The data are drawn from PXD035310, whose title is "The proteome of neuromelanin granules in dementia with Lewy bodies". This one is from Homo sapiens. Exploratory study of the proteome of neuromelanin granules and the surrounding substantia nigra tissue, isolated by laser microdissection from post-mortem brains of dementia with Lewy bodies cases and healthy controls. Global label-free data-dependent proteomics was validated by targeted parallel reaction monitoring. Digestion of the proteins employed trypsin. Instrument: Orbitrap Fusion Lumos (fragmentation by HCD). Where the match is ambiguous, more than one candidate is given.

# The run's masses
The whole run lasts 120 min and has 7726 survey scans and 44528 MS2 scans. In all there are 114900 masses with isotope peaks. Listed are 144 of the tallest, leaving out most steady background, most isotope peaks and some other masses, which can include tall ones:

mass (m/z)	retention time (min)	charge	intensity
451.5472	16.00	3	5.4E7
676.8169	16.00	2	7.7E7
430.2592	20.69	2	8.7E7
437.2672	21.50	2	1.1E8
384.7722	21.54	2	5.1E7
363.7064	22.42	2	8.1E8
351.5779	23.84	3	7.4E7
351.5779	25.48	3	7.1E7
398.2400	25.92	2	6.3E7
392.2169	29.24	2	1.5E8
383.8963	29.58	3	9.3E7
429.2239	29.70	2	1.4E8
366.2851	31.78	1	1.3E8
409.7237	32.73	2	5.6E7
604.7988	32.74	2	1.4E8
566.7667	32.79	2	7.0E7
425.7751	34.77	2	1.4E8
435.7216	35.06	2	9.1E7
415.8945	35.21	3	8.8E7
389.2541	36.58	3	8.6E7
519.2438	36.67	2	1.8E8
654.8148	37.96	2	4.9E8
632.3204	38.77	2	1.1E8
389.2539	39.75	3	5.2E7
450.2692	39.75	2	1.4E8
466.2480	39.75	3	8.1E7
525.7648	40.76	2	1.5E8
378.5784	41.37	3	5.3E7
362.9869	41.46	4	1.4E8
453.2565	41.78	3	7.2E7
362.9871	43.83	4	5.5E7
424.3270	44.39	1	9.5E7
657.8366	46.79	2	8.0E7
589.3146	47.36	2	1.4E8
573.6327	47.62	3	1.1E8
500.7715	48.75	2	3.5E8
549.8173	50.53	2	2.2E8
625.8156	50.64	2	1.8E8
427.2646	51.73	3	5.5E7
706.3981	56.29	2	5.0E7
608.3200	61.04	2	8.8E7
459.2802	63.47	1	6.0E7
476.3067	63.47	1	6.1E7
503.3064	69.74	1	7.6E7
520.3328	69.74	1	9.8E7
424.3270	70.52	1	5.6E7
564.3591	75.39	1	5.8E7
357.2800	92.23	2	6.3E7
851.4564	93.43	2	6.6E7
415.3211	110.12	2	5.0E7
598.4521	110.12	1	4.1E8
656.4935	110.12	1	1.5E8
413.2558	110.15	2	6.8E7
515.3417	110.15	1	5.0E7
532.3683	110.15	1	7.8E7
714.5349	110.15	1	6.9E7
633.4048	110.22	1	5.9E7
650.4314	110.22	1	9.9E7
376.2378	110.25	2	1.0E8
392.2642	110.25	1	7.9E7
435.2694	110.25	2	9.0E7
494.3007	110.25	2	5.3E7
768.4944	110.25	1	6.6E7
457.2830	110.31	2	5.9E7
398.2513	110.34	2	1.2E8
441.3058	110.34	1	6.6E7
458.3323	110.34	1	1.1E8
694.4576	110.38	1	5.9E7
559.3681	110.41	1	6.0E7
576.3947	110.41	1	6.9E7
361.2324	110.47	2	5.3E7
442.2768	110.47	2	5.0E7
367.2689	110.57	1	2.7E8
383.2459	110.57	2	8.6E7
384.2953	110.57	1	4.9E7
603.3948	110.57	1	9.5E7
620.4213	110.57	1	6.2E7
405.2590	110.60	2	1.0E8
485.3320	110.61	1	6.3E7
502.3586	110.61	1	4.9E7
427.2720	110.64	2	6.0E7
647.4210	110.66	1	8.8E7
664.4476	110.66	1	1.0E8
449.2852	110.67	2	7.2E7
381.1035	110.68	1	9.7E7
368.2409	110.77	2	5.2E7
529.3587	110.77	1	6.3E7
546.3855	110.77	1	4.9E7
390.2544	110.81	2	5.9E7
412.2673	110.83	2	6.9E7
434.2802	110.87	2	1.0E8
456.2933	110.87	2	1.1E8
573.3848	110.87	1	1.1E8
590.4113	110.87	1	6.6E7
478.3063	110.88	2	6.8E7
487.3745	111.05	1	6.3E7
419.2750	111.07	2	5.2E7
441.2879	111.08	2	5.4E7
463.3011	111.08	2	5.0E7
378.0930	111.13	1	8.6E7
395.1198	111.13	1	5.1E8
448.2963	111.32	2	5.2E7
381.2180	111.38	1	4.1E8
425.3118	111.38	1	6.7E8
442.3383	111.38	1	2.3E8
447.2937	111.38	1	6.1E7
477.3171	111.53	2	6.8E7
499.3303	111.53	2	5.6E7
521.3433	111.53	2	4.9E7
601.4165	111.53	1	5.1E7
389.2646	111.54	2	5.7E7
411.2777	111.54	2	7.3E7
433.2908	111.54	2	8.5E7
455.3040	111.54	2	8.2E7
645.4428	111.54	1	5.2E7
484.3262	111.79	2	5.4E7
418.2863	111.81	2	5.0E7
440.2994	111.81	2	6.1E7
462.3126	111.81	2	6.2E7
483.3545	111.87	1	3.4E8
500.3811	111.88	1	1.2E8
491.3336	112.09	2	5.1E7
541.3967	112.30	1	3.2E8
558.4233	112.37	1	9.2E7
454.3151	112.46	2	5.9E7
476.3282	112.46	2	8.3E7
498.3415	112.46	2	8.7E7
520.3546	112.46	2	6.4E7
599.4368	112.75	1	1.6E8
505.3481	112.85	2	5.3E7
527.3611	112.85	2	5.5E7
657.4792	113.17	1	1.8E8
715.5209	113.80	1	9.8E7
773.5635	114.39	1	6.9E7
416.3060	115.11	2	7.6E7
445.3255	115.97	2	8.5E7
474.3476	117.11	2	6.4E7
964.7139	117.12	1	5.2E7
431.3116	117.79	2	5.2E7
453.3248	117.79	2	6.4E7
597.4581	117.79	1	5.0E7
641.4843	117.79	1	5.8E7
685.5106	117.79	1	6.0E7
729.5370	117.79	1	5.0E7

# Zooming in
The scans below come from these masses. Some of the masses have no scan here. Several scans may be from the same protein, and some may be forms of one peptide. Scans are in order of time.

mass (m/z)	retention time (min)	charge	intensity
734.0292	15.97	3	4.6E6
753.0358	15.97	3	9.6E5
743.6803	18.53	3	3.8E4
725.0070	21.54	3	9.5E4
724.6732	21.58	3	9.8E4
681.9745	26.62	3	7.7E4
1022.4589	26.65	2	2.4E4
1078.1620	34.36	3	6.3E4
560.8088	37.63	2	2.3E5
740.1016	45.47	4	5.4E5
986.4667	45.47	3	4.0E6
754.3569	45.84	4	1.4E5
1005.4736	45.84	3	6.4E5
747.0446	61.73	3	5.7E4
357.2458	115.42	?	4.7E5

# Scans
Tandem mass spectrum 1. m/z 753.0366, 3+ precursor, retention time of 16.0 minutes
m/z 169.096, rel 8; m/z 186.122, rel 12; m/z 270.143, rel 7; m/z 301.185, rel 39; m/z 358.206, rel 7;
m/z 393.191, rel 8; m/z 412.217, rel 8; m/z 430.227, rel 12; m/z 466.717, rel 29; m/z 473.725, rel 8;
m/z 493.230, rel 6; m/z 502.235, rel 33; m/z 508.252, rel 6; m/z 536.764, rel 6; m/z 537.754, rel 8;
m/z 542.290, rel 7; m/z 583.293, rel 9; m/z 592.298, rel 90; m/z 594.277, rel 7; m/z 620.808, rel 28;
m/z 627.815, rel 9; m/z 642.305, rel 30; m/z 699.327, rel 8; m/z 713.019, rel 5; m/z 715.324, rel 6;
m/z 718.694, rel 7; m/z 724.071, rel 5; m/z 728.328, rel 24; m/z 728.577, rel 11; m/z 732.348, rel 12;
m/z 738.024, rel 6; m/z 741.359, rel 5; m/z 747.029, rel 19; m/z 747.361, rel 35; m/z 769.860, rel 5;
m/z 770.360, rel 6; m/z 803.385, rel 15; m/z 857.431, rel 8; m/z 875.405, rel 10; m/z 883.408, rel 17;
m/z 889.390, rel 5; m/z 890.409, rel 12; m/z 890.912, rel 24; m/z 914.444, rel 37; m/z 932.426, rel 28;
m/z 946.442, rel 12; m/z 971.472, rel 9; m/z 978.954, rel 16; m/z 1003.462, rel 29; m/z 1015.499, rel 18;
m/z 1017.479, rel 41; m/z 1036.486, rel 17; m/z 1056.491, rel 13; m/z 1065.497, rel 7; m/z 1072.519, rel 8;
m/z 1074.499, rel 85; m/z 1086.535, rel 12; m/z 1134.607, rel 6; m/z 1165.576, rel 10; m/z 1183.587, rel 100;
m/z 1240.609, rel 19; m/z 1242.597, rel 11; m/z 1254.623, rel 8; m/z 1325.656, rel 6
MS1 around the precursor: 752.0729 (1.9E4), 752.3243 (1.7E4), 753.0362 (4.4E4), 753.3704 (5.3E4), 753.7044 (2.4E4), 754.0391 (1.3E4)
Peak labels: 1183.587 y12, 592.298 y12 2+, 1074.499 b11, 301.185 y3, 914.444 y9, 747.361 parent-NH3 3+, 502.235 b10 2+, 642.305 y6, 466.717 b9 2+, 1003.462 b10, 932.426 b9, 747.029 parent-H2O 3+, 1015.499 y10, 1036.486 y22 2+, 978.954 b20 2+, 803.385 b8, 1056.491 b11-H2O, 1086.535 y11, 186.122 b1, 430.227 y4, 732.348 b7, 1242.597 b13, 1165.576 y12-H2O, 583.293 y12-H2O 2+, 627.815 y13 2+, 169.096 internal-AP, 412.217 y4-H2O, 857.431 y8, 537.754 b11 2+, 393.191 b8-H2O 2+, 1254.623 y13, 270.143 internal-PAT, 542.290 internal-PATGSK, 508.252 y10 2+, 1325.656 y14, 493.230 b10-H2O 2+, 715.324 b7-NH3
Peptide: [+57.0215]-KGEGTTTAEAAPATGSKPDEPGK
P(correct): 0.50
Not ruled out: K[+57.0215]GEGTTTAEAAPATGSKPDEPGK (0.20)

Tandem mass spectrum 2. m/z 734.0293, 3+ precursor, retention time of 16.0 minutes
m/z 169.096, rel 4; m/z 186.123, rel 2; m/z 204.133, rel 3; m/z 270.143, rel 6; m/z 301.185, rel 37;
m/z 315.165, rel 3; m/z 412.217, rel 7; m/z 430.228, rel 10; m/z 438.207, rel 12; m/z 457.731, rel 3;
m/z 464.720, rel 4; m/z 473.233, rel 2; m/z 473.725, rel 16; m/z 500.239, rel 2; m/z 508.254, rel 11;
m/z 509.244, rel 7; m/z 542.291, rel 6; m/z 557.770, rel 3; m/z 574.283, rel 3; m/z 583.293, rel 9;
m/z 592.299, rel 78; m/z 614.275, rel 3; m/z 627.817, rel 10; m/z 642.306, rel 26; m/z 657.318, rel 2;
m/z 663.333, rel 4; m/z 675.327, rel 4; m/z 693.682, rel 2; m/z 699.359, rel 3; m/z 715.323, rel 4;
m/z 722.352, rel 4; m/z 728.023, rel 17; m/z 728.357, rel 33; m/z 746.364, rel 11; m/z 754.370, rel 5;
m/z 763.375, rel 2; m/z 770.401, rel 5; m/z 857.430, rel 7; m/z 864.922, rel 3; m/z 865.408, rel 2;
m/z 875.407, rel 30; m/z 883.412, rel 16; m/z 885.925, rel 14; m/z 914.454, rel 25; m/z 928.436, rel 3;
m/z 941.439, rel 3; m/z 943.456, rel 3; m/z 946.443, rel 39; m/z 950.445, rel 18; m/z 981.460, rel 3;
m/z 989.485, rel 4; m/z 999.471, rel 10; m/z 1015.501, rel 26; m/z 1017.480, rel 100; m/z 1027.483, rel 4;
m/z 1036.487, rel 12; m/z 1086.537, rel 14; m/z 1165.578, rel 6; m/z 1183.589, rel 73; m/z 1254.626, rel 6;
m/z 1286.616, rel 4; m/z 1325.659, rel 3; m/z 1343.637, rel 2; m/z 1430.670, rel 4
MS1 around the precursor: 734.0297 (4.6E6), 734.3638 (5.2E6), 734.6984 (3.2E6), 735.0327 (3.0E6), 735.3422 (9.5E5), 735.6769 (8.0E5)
Peak labels: 1017.480 b11, 592.299 y12 2+, 1183.589 y12, 946.443 b10, 301.185 y3, 728.357 parent-NH3 3+, 875.407 b9, 1015.501 y10, 642.306 y6, 914.454 y9, 950.445 b20 2+, 728.023 parent-H2O 3+, 473.725 b10 2+, 1086.537 y11, 885.925 b19 2+, 1036.487 y22 2+, 438.207 b9 2+, 746.364 b8, 508.254 y10 2+, 430.228 y4, 999.471 b11-H2O, 627.817 y13 2+, 583.293 y12-H2O 2+, 857.430 y8, 509.244 b11 2+, 412.217 y4-H2O, 1165.578 y12-H2O, 542.291 internal-PATGSK, 270.143 internal-PAT, 1254.626 y13, 754.370 y16-H2O 2+, 770.401 y7, 675.327 b7, 169.096 b2-NH3, 989.485 a11, 464.720 b10-H2O 2+, 1430.670 b16, 663.333 y14 2+, 1286.616 b14, 1027.483 b22 2+, 574.283 b6, 457.731 y9 2+, 928.436 b10-H2O, 315.165 b3, 204.133 y2, 941.439 b20-H2O 2+, 943.456 y20 2+, 1325.659 y14, 557.770 b12 2+, 186.123 b2, 1343.637 b15, 763.375 y16 2+, 473.233 b5, 500.239 b11-H2O 2+, 657.318 b7-H2O
Peptide: KGEGTTTAEAAPATGSKPDEPGK
P(correct): 0.99

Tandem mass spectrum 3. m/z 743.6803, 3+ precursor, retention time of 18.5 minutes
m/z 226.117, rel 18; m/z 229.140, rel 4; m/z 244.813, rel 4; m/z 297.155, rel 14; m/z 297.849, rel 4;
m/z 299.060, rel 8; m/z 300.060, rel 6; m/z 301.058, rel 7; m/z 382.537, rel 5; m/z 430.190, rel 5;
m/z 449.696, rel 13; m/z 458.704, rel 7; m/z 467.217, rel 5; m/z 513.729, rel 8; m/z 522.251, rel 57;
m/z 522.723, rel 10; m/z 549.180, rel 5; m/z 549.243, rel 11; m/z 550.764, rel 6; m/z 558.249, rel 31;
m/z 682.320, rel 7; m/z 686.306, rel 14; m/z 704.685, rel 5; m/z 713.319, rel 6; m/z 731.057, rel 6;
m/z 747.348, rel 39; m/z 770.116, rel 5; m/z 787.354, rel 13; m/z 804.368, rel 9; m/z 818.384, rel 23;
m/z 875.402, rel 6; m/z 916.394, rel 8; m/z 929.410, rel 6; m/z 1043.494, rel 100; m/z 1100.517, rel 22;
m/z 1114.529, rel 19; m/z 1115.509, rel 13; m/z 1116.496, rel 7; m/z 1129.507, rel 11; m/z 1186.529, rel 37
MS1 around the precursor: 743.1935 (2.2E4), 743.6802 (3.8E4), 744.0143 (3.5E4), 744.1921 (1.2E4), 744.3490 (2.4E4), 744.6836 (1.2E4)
Peak labels: none made
Peptide: none found

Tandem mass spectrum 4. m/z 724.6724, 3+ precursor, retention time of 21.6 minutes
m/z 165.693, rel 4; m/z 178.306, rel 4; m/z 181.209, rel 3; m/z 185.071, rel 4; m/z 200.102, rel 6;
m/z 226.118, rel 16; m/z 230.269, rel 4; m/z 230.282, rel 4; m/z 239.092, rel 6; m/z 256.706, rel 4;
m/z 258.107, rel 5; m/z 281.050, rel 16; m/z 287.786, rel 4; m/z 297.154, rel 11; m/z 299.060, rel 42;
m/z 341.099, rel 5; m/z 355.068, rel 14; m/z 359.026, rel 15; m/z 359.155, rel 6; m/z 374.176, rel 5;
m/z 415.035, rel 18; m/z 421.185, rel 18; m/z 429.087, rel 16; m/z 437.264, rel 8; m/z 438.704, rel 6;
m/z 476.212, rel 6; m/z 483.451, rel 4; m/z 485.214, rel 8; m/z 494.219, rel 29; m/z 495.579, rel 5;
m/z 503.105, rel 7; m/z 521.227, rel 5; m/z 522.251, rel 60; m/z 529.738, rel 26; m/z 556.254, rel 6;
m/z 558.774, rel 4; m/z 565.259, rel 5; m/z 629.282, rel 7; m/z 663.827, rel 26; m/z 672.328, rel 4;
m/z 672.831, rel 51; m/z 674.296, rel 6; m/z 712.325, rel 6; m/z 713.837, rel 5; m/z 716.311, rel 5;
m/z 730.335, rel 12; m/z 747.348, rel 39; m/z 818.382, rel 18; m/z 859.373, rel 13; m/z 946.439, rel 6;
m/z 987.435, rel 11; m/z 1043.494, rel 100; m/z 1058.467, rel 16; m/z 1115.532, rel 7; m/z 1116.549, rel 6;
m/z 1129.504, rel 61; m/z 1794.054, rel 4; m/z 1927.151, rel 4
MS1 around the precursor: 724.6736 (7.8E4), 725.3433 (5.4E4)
Peak labels: 1043.494 y10, 1129.504 b12, 522.251 y10 2+, 747.348 y7, 494.219 b10 2+, 529.738 b11 2+, 421.185 b9-H2O 2+, 818.382 y8, 1058.467 b11, 226.118 internal-PQ, 859.373 b9, 730.335 b8, 987.435 b10, 297.154 b3-H2O, 485.214 b10-H2O 2+, 629.282 b7, 200.102 internal-QA, 359.155 internal-TEQ, 556.254 b12-H2O 2+, 712.325 b8-H2O, 946.439 y9, 565.259 b12 2+, 521.227 b11-NH3 2+, 374.176 y7 2+, 258.107 internal-EQ
Peptide: KGEGDAATEQAAPQAPASSEEK
P(correct): 0.90

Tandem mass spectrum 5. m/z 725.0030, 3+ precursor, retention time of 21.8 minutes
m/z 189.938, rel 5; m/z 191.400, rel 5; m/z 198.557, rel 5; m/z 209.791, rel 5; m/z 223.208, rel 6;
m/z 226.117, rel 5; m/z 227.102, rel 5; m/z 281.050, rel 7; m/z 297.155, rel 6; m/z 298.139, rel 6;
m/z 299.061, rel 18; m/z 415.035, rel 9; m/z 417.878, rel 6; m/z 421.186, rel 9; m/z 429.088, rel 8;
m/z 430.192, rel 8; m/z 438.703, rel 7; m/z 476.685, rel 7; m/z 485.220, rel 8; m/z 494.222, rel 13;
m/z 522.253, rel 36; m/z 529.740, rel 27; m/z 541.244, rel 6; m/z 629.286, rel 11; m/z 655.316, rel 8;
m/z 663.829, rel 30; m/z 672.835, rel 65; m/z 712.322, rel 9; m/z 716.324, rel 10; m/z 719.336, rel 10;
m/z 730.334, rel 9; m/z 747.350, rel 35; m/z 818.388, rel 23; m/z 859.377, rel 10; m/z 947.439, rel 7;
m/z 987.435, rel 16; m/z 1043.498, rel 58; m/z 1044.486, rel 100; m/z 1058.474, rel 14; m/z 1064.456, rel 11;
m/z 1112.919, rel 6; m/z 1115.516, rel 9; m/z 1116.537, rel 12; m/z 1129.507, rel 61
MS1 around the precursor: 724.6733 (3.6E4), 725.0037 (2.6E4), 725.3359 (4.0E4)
Peak labels: 1044.486 y10, 1129.507 b12, 747.350 y7, 529.740 b11 2+, 818.388 y8, 987.435 b10, 1058.474 b11, 494.222 b10 2+, 629.286 b7, 859.377 b9, 1115.516 y11, 730.334 b8, 712.322 b8-H2O, 421.186 b9-H2O 2+, 485.220 b10-H2O 2+, 430.192 b9 2+, 298.139 b3-NH3, 297.155 b3-H2O, 227.102 internal-PQ[+0.9840]
Peptide: KGEGDAATEQAAPQ[+0.9840]APASSEEK
P(correct): 0.45
Not ruled out: KGEGDAATEQAAPQAPASSEEK isolated at M+1 (0.45)

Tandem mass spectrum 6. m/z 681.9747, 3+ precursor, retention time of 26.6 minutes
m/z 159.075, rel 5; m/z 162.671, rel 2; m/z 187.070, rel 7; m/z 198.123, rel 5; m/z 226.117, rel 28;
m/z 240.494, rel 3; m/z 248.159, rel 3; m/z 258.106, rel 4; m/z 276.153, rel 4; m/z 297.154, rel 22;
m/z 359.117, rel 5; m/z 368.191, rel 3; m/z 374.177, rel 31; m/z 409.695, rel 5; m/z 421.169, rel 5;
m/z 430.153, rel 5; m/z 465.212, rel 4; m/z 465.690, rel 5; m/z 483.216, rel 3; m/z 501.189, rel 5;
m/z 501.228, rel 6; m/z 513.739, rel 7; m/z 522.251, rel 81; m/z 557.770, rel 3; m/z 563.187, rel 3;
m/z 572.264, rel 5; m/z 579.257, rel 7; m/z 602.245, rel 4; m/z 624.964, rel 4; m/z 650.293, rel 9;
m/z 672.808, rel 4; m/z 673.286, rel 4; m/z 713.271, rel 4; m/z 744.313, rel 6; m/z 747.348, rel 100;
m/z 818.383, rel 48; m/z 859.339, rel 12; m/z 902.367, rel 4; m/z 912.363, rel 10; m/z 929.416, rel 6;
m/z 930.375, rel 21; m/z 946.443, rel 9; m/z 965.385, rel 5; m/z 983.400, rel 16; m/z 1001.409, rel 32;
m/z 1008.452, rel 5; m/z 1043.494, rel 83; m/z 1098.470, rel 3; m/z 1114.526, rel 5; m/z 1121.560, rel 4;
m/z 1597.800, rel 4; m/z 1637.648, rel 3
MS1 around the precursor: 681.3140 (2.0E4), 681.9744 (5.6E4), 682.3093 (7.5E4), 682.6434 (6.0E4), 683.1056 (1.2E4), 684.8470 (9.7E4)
Against scan 4, the neutral mass is about 128.09 Da lighter. Recurring here: that scan's y7, y7 2+, y8, y9, y10 and y10 2+. Moved by the same mass: that scan's b7 to 501.189 (b6 here), b10 to 859.339 (b9 here), b11 to 930.375 (b10 here), b12 to 1001.409 (b11 here).
Peak labels: 747.348 y7, 1043.494 y10, 522.251 y10 2+, 818.383 y8, 1001.409 b11, 374.177 y7 2+, 226.117 internal-PQ, 297.154 internal-APQ, 930.375 b10, 983.400 b11-H2O, 859.339 b9, 912.363 b10-H2O, 946.443 y9, 650.293 y6, 513.739 y10-NH3 2+, 187.070 b2, 579.257 y5, 929.416 y19 2+, 501.189 b6, 359.117 b4, 430.153 b5, 1114.526 y11, 159.075 a2, 409.695 y8 2+, 198.123 internal-PQ-CO, 258.106 internal-EQ, 276.153 y2, 713.271 b8-H2O, 465.212 y9-NH3 2+, 1098.470 b12, 557.770 y11 2+, 368.191 internal-QAAP
Peptide: GEGDAATEQAAPQAPASSEEK
P(correct): 0.99

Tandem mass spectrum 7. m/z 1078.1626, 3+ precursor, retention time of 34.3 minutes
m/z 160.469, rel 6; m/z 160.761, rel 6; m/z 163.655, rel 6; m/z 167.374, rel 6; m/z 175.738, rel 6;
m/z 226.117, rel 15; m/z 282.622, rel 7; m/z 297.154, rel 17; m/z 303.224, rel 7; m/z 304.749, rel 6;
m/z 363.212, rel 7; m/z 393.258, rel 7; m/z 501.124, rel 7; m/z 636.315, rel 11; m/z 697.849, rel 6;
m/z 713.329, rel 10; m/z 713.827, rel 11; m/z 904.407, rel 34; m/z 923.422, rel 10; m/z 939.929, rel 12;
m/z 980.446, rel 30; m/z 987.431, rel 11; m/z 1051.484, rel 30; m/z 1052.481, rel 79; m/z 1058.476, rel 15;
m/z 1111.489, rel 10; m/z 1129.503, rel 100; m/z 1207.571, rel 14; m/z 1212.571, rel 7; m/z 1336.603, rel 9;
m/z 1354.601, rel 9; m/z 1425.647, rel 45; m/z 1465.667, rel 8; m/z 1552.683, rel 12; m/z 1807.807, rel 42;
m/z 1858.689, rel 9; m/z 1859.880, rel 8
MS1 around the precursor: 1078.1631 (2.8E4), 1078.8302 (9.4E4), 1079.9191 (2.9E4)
Peak labels: 1129.503 b12, 1052.481 y21 2+, 1425.647 b15, 1807.807 y18, 904.407 y18 2+, 980.446 y10, 1051.484 y11, 297.154 b3-H2O, 1058.476 b11, 226.117 internal-PQ, 1207.571 y12, 939.929 y19 2+, 1552.683 y15, 636.315 y6, 713.827 b15 2+ isotope, 987.431 b10, 713.329 b15 2+, 1111.489 b12-H2O, 923.422 y9, 1336.603 y13, 1465.667 y14
Peptide: KGEGDAATEQAAPQAPASSEEK[+27.9949]AGSAETESATK
P(correct): 0.40

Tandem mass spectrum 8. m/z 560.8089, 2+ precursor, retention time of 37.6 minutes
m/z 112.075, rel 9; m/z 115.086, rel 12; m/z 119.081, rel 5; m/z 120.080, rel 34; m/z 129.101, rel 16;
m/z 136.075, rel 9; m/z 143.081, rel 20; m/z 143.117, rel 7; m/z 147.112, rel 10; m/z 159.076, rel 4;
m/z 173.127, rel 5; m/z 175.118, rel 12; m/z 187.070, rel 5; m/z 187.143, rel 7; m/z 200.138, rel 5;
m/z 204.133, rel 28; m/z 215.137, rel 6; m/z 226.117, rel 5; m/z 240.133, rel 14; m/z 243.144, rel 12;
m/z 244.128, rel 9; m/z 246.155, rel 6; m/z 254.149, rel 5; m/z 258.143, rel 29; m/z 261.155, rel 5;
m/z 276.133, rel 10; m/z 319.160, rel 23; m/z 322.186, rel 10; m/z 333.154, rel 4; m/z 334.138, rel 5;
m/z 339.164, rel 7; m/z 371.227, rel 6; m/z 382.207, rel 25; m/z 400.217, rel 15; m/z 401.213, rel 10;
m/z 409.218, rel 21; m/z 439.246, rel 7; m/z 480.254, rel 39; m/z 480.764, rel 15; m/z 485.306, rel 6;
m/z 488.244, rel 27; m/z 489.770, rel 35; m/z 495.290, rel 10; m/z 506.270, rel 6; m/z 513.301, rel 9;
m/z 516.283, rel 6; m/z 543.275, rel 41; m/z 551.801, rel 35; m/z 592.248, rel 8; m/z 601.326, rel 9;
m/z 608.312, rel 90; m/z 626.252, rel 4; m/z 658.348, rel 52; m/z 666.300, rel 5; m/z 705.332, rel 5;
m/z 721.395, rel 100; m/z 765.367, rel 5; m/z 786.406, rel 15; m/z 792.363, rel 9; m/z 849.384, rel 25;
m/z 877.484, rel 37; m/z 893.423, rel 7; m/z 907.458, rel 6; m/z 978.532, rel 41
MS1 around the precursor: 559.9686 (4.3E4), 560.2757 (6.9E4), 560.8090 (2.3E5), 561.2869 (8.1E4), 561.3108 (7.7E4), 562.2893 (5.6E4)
Peak labels: 721.395 y6, 608.312 y5, 978.532 y8, 480.254 y4, 877.484 y7, 489.770 y8 2+, 551.801 parent-H2O 2+, 120.080 imm F, 258.143 internal-TK[+27.9949], 382.207 b4-H2O, 409.218 y3, 143.081 b2, 480.764 y8-H2O 2+, 400.217 b4, 240.133 internal-TK[+27.9949]-H2O, 175.118 y1, 115.086 a2, 495.290 b5-H2O, 322.186 y2, 513.301 b5, 244.128 b3, 439.246 y7 2+, 516.283 y9-H2O 2+, 371.227 internal-TK[+27.9949]I, 485.306 a5, 226.117 b3-H2O, 159.076 internal-AS
Peptide: AATK[+27.9949]IQASFR
P(correct): 0.90

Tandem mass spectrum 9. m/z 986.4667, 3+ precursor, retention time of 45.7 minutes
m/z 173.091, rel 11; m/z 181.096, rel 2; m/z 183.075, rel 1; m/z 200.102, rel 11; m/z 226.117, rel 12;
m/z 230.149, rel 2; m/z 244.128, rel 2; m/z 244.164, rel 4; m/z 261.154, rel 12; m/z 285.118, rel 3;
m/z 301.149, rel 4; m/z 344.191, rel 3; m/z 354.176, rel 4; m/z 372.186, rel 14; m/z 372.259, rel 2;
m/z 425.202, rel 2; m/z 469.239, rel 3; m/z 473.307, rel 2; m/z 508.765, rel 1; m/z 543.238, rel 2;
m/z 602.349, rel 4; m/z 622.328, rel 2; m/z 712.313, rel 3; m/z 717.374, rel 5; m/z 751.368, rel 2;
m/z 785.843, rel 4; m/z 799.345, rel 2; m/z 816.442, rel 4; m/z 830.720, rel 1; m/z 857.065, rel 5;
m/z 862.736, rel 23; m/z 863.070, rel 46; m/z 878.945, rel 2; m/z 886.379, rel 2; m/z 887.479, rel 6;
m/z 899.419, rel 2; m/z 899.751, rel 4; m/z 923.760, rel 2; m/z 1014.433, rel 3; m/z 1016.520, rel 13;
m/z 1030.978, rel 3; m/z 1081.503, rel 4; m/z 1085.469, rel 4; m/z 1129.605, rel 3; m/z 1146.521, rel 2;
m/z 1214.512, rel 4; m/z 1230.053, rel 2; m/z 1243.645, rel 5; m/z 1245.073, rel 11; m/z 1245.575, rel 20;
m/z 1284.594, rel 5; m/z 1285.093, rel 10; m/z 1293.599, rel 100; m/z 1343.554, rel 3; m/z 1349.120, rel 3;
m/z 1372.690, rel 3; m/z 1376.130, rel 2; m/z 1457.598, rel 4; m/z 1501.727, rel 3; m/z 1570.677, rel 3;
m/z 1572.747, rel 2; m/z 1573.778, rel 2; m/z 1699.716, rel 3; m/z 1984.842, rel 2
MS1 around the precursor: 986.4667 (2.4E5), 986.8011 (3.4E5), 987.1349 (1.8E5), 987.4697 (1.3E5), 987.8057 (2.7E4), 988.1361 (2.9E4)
Peak labels: 1293.599 y24 2+, 1245.575 y23 2+ isotope, 372.186 b4, 1016.520 y9, 226.117 b3-H2O, 173.091 b2, 1245.073 y23 2+, 200.102 internal-AQ, 1285.093 y24-NH3 2+, 887.479 y8, 717.374 y6, 1243.645 y11, 1284.594 y24-H2O 2+, 1081.503 y20 2+, 354.176 b4-H2O, 244.164 y2, 301.149 internal-TAQ, 816.442 y7, 602.349 y5, 1372.690 y12, 344.191 a4, 1129.605 y10, 1501.727 y13, 1030.978 y19 2+, 469.239 b5, 473.307 y4, 372.259 y3, 425.202 internal-PPTE, 622.328 y11 2+, 230.149 internal-TK, 244.128 b3, 751.368 y13 2+, 508.765 y9 2+
Peptide: ATAQPPTETGESSQAEENIEAVDETKPK
P(correct): 0.99

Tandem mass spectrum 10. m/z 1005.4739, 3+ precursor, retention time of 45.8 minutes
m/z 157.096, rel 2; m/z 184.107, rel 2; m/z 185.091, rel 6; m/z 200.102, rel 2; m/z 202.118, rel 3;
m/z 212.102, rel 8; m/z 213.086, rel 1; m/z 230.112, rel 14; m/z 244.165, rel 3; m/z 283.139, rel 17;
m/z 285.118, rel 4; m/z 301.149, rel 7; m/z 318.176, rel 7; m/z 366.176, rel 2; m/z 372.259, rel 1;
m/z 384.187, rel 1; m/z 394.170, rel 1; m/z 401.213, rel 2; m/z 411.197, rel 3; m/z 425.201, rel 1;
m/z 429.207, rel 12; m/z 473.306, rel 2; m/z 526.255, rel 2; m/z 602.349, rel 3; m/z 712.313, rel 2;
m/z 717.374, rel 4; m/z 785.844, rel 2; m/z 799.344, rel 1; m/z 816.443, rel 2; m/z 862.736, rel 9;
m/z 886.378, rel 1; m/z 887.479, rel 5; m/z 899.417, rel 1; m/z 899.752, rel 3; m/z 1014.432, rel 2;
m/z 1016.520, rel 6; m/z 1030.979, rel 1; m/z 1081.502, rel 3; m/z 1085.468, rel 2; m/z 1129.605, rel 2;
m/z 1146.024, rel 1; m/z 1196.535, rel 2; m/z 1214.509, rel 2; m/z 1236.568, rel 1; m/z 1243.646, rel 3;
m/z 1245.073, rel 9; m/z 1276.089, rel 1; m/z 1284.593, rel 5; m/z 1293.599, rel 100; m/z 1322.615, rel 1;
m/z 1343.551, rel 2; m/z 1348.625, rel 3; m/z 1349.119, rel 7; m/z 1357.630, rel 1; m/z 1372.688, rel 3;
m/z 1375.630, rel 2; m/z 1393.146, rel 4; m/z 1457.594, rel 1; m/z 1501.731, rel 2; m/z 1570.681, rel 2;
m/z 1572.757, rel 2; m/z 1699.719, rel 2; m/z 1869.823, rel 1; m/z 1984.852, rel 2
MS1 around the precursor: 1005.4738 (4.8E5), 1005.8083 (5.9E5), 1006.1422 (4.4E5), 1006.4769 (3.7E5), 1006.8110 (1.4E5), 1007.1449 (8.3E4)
Against scan 9, this peptide measures about 57.02 Da heavier. Shared peaks include scan 9's y10, y11, y12, y13, y19 2+, y20 2+, y23 2+ and y24 2+. Shifted by that mass: that scan's b2 to 230.112, b3 to 301.149, b4 to 429.207, b5 to 526.255.
Peak labels: 1293.599 y24 2+, 283.139 b3-H2O, 230.112 b2, 429.207 b4, 1245.073 y23 2+, 212.102 b2-H2O, 301.149 b3, 1349.119 y25-NH3 2+, 1016.520 y9, 1284.593 y24-H2O 2+, 887.479 y8, 717.374 y6, 1393.146 y26 2+, 602.349 y5, 202.118 a2, 1348.625 y25-H2O 2+, 411.197 b4-H2O, 1372.688 y12, 244.165 y2, 1243.646 y11, 1081.502 y20 2+, 1129.605 y10, 1501.731 y13, 816.443 y7, 526.255 b5, 200.102 internal-AQ, 1572.757 y14, 473.306 y4, 401.213 a4, 1030.979 y19 2+, 1357.630 y25 2+, 372.259 y3, 425.201 internal-PPTE, 1146.024 y21 2+, 1236.568 y23-NH3 2+
Peptide: [+57.0215]-ATAQPPTETGESSQAEENIEAVDETKPK
P(correct): 0.70

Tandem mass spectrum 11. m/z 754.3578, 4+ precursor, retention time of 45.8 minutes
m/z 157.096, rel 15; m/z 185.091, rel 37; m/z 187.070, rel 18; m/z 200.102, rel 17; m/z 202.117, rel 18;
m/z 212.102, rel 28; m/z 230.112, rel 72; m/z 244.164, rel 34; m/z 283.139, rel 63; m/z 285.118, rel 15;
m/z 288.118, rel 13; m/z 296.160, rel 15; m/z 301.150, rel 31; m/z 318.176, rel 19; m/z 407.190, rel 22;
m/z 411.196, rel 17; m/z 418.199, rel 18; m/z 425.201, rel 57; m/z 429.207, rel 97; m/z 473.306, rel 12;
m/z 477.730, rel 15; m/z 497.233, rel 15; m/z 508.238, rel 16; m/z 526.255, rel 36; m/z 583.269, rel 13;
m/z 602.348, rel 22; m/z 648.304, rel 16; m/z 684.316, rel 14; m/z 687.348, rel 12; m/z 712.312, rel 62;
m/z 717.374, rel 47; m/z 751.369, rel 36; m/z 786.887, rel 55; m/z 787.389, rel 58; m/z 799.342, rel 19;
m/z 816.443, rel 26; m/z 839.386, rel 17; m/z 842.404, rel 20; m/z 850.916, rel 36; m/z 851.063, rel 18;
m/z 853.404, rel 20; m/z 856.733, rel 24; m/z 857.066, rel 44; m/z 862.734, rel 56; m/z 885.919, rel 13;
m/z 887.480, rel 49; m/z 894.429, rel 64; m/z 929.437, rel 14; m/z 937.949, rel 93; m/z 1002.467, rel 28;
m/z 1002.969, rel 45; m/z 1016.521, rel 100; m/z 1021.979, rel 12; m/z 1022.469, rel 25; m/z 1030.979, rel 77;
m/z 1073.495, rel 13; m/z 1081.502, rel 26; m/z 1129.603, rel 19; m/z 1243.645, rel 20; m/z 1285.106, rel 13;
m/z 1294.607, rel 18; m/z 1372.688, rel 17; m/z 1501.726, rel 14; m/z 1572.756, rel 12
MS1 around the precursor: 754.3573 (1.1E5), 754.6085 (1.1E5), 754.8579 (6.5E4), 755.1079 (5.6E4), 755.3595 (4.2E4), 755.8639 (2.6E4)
Relative to scan 9, the neutral mass is about 57.02 Da heavier. The peaks in common include scan 9's y9, y10, y11, y12, y13, y13 2+, y19 2+ and y20 2+. Moved by the same mass: scan 9's b2 to 230.112, b3 to 301.150, b4 to 429.207, b5 to 526.255.
Peak labels: 1016.521 y9, 429.207 b4, 937.949 y17 2+, 1030.979 y19 2+, 230.112 b2, 894.429 y16 2+, 283.139 b3-H2O, 787.389 y14 2+ isotope, 425.201 internal-PPTE, 862.734 y24 3+, 786.887 y14 2+, 887.480 y8, 717.374 y6, 1002.969 y18 2+ isotope, 850.916 y15 2+, 751.369 y13 2+, 526.255 b5, 244.164 y2, 301.150 b3, 1002.467 y18 2+, 212.102 b2-H2O, 1081.502 y20 2+, 816.443 y7, 1022.469 y19-NH3 2+, 602.348 y5, 842.404 y15-NH3 2+, 1243.645 y11, 853.404 b8, 1129.603 y10, 202.117 a2, 187.070 internal-GE, 1372.688 y12, 200.102 internal-AQ, 411.196 b4-H2O, 296.160 internal-PPT, 1501.726 y13, 929.437 y17-NH3 2+, 885.919 y16-NH3 2+, 288.118 internal-ETG, 583.269 internal-PPTETG, 1572.756 y14, 473.306 y4, 1021.979 y19-H2O 2+
Peptide: [+57.0215]-ATAQPPTETGESSQAEENIEAVDETKPK
P(correct): 0.60

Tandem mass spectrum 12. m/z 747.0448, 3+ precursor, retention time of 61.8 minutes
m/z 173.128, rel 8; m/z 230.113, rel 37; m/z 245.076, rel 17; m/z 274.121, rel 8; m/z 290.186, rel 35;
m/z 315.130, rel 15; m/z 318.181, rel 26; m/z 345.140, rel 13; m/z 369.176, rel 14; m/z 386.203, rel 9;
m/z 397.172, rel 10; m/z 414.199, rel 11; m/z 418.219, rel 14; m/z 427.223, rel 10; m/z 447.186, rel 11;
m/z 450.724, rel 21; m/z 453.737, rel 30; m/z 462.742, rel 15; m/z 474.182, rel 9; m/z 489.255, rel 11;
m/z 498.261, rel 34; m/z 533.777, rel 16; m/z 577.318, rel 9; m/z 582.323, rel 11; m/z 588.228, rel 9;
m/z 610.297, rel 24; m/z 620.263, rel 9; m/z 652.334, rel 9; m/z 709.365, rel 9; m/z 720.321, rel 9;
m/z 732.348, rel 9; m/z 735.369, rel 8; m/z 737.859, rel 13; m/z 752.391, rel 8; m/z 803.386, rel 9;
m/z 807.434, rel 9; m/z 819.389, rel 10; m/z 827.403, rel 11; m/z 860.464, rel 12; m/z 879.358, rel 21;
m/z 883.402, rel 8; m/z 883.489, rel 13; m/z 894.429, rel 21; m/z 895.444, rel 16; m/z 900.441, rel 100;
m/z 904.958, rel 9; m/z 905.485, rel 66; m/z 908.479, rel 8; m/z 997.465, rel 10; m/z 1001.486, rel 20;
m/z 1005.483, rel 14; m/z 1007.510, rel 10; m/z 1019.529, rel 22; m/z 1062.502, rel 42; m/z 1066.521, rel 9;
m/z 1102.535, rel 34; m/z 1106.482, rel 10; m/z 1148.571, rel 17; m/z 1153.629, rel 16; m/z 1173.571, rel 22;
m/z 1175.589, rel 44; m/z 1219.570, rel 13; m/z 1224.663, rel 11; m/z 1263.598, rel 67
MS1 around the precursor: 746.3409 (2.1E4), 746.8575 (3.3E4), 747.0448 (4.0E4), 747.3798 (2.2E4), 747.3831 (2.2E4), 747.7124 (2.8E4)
Peak labels: 900.441 y9, 1102.535 y11, 1173.571 y12, 450.724 y9 2+, 1001.486 y10, 315.130 b3, 369.176 internal-PAAE, 414.199 b4, 397.172 b4-NH3, 803.386 y8, 386.203 a4, 904.958 y20-NH3 2+, 732.348 y7, 735.369 b8-NH3, 752.391 b8
Peptide: QADVPAAVTAAAATTPAAED[+57.0215]AAAK
P(correct): 0.20
Not ruled out: QADVPAAVTAAAATTPAAE[+57.0215]DAAAK (0.20)

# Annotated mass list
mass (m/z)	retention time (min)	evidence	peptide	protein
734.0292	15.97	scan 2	KGEGTTTAEAAPATGSKPDEPGK	GAP43
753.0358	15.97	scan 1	[+57.0215]-KGEGTTTAEAAPATGSKPDEPGK (uncertain)	GAP43, if the peptide is right
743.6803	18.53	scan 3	not assigned	-
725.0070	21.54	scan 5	KGEGDAATEQAAPQ[+0.9840]APASSEEK (uncertain)	GAP43
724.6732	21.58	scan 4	KGEGDAATEQAAPQAPASSEEK	GAP43
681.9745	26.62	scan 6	GEGDAATEQAAPQAPASSEEK	GAP43
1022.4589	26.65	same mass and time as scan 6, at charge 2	GEGDAATEQAAPQAPASSEEK	GAP43
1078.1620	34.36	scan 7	KGEGDAATEQAAPQAPASSEEK[+27.9949]AGSAETESATK (only a guess)	GAP43, if the peptide is right
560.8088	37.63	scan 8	AATK[+27.9949]IQASFR	GAP43
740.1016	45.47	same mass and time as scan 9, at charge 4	ATAQPPTETGESSQAEENIEAVDETKPK	GAP43
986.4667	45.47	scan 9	ATAQPPTETGESSQAEENIEAVDETKPK	GAP43
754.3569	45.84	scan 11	[+57.0215]-ATAQPPTETGESSQAEENIEAVDETKPK (uncertain)	GAP43, if the peptide is right
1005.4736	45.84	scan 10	[+57.0215]-ATAQPPTETGESSQAEENIEAVDETKPK (uncertain)	GAP43, if the peptide is right
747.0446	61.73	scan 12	QADVPAAVTAAAATTPAAED[+57.0215]AAAK (only a guess)	GAP43, if the peptide is right
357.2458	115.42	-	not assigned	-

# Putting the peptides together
- Scans 2, 4, 5, 6, 8 and 9: 5 peptides of Neuromodulin (GAP43, P17677). These scans cover residues 34-43, 81-103, 113-134 and 191-218 of its 238 residues. Scans 1, 7, 10, 11 and 12 may belong here too.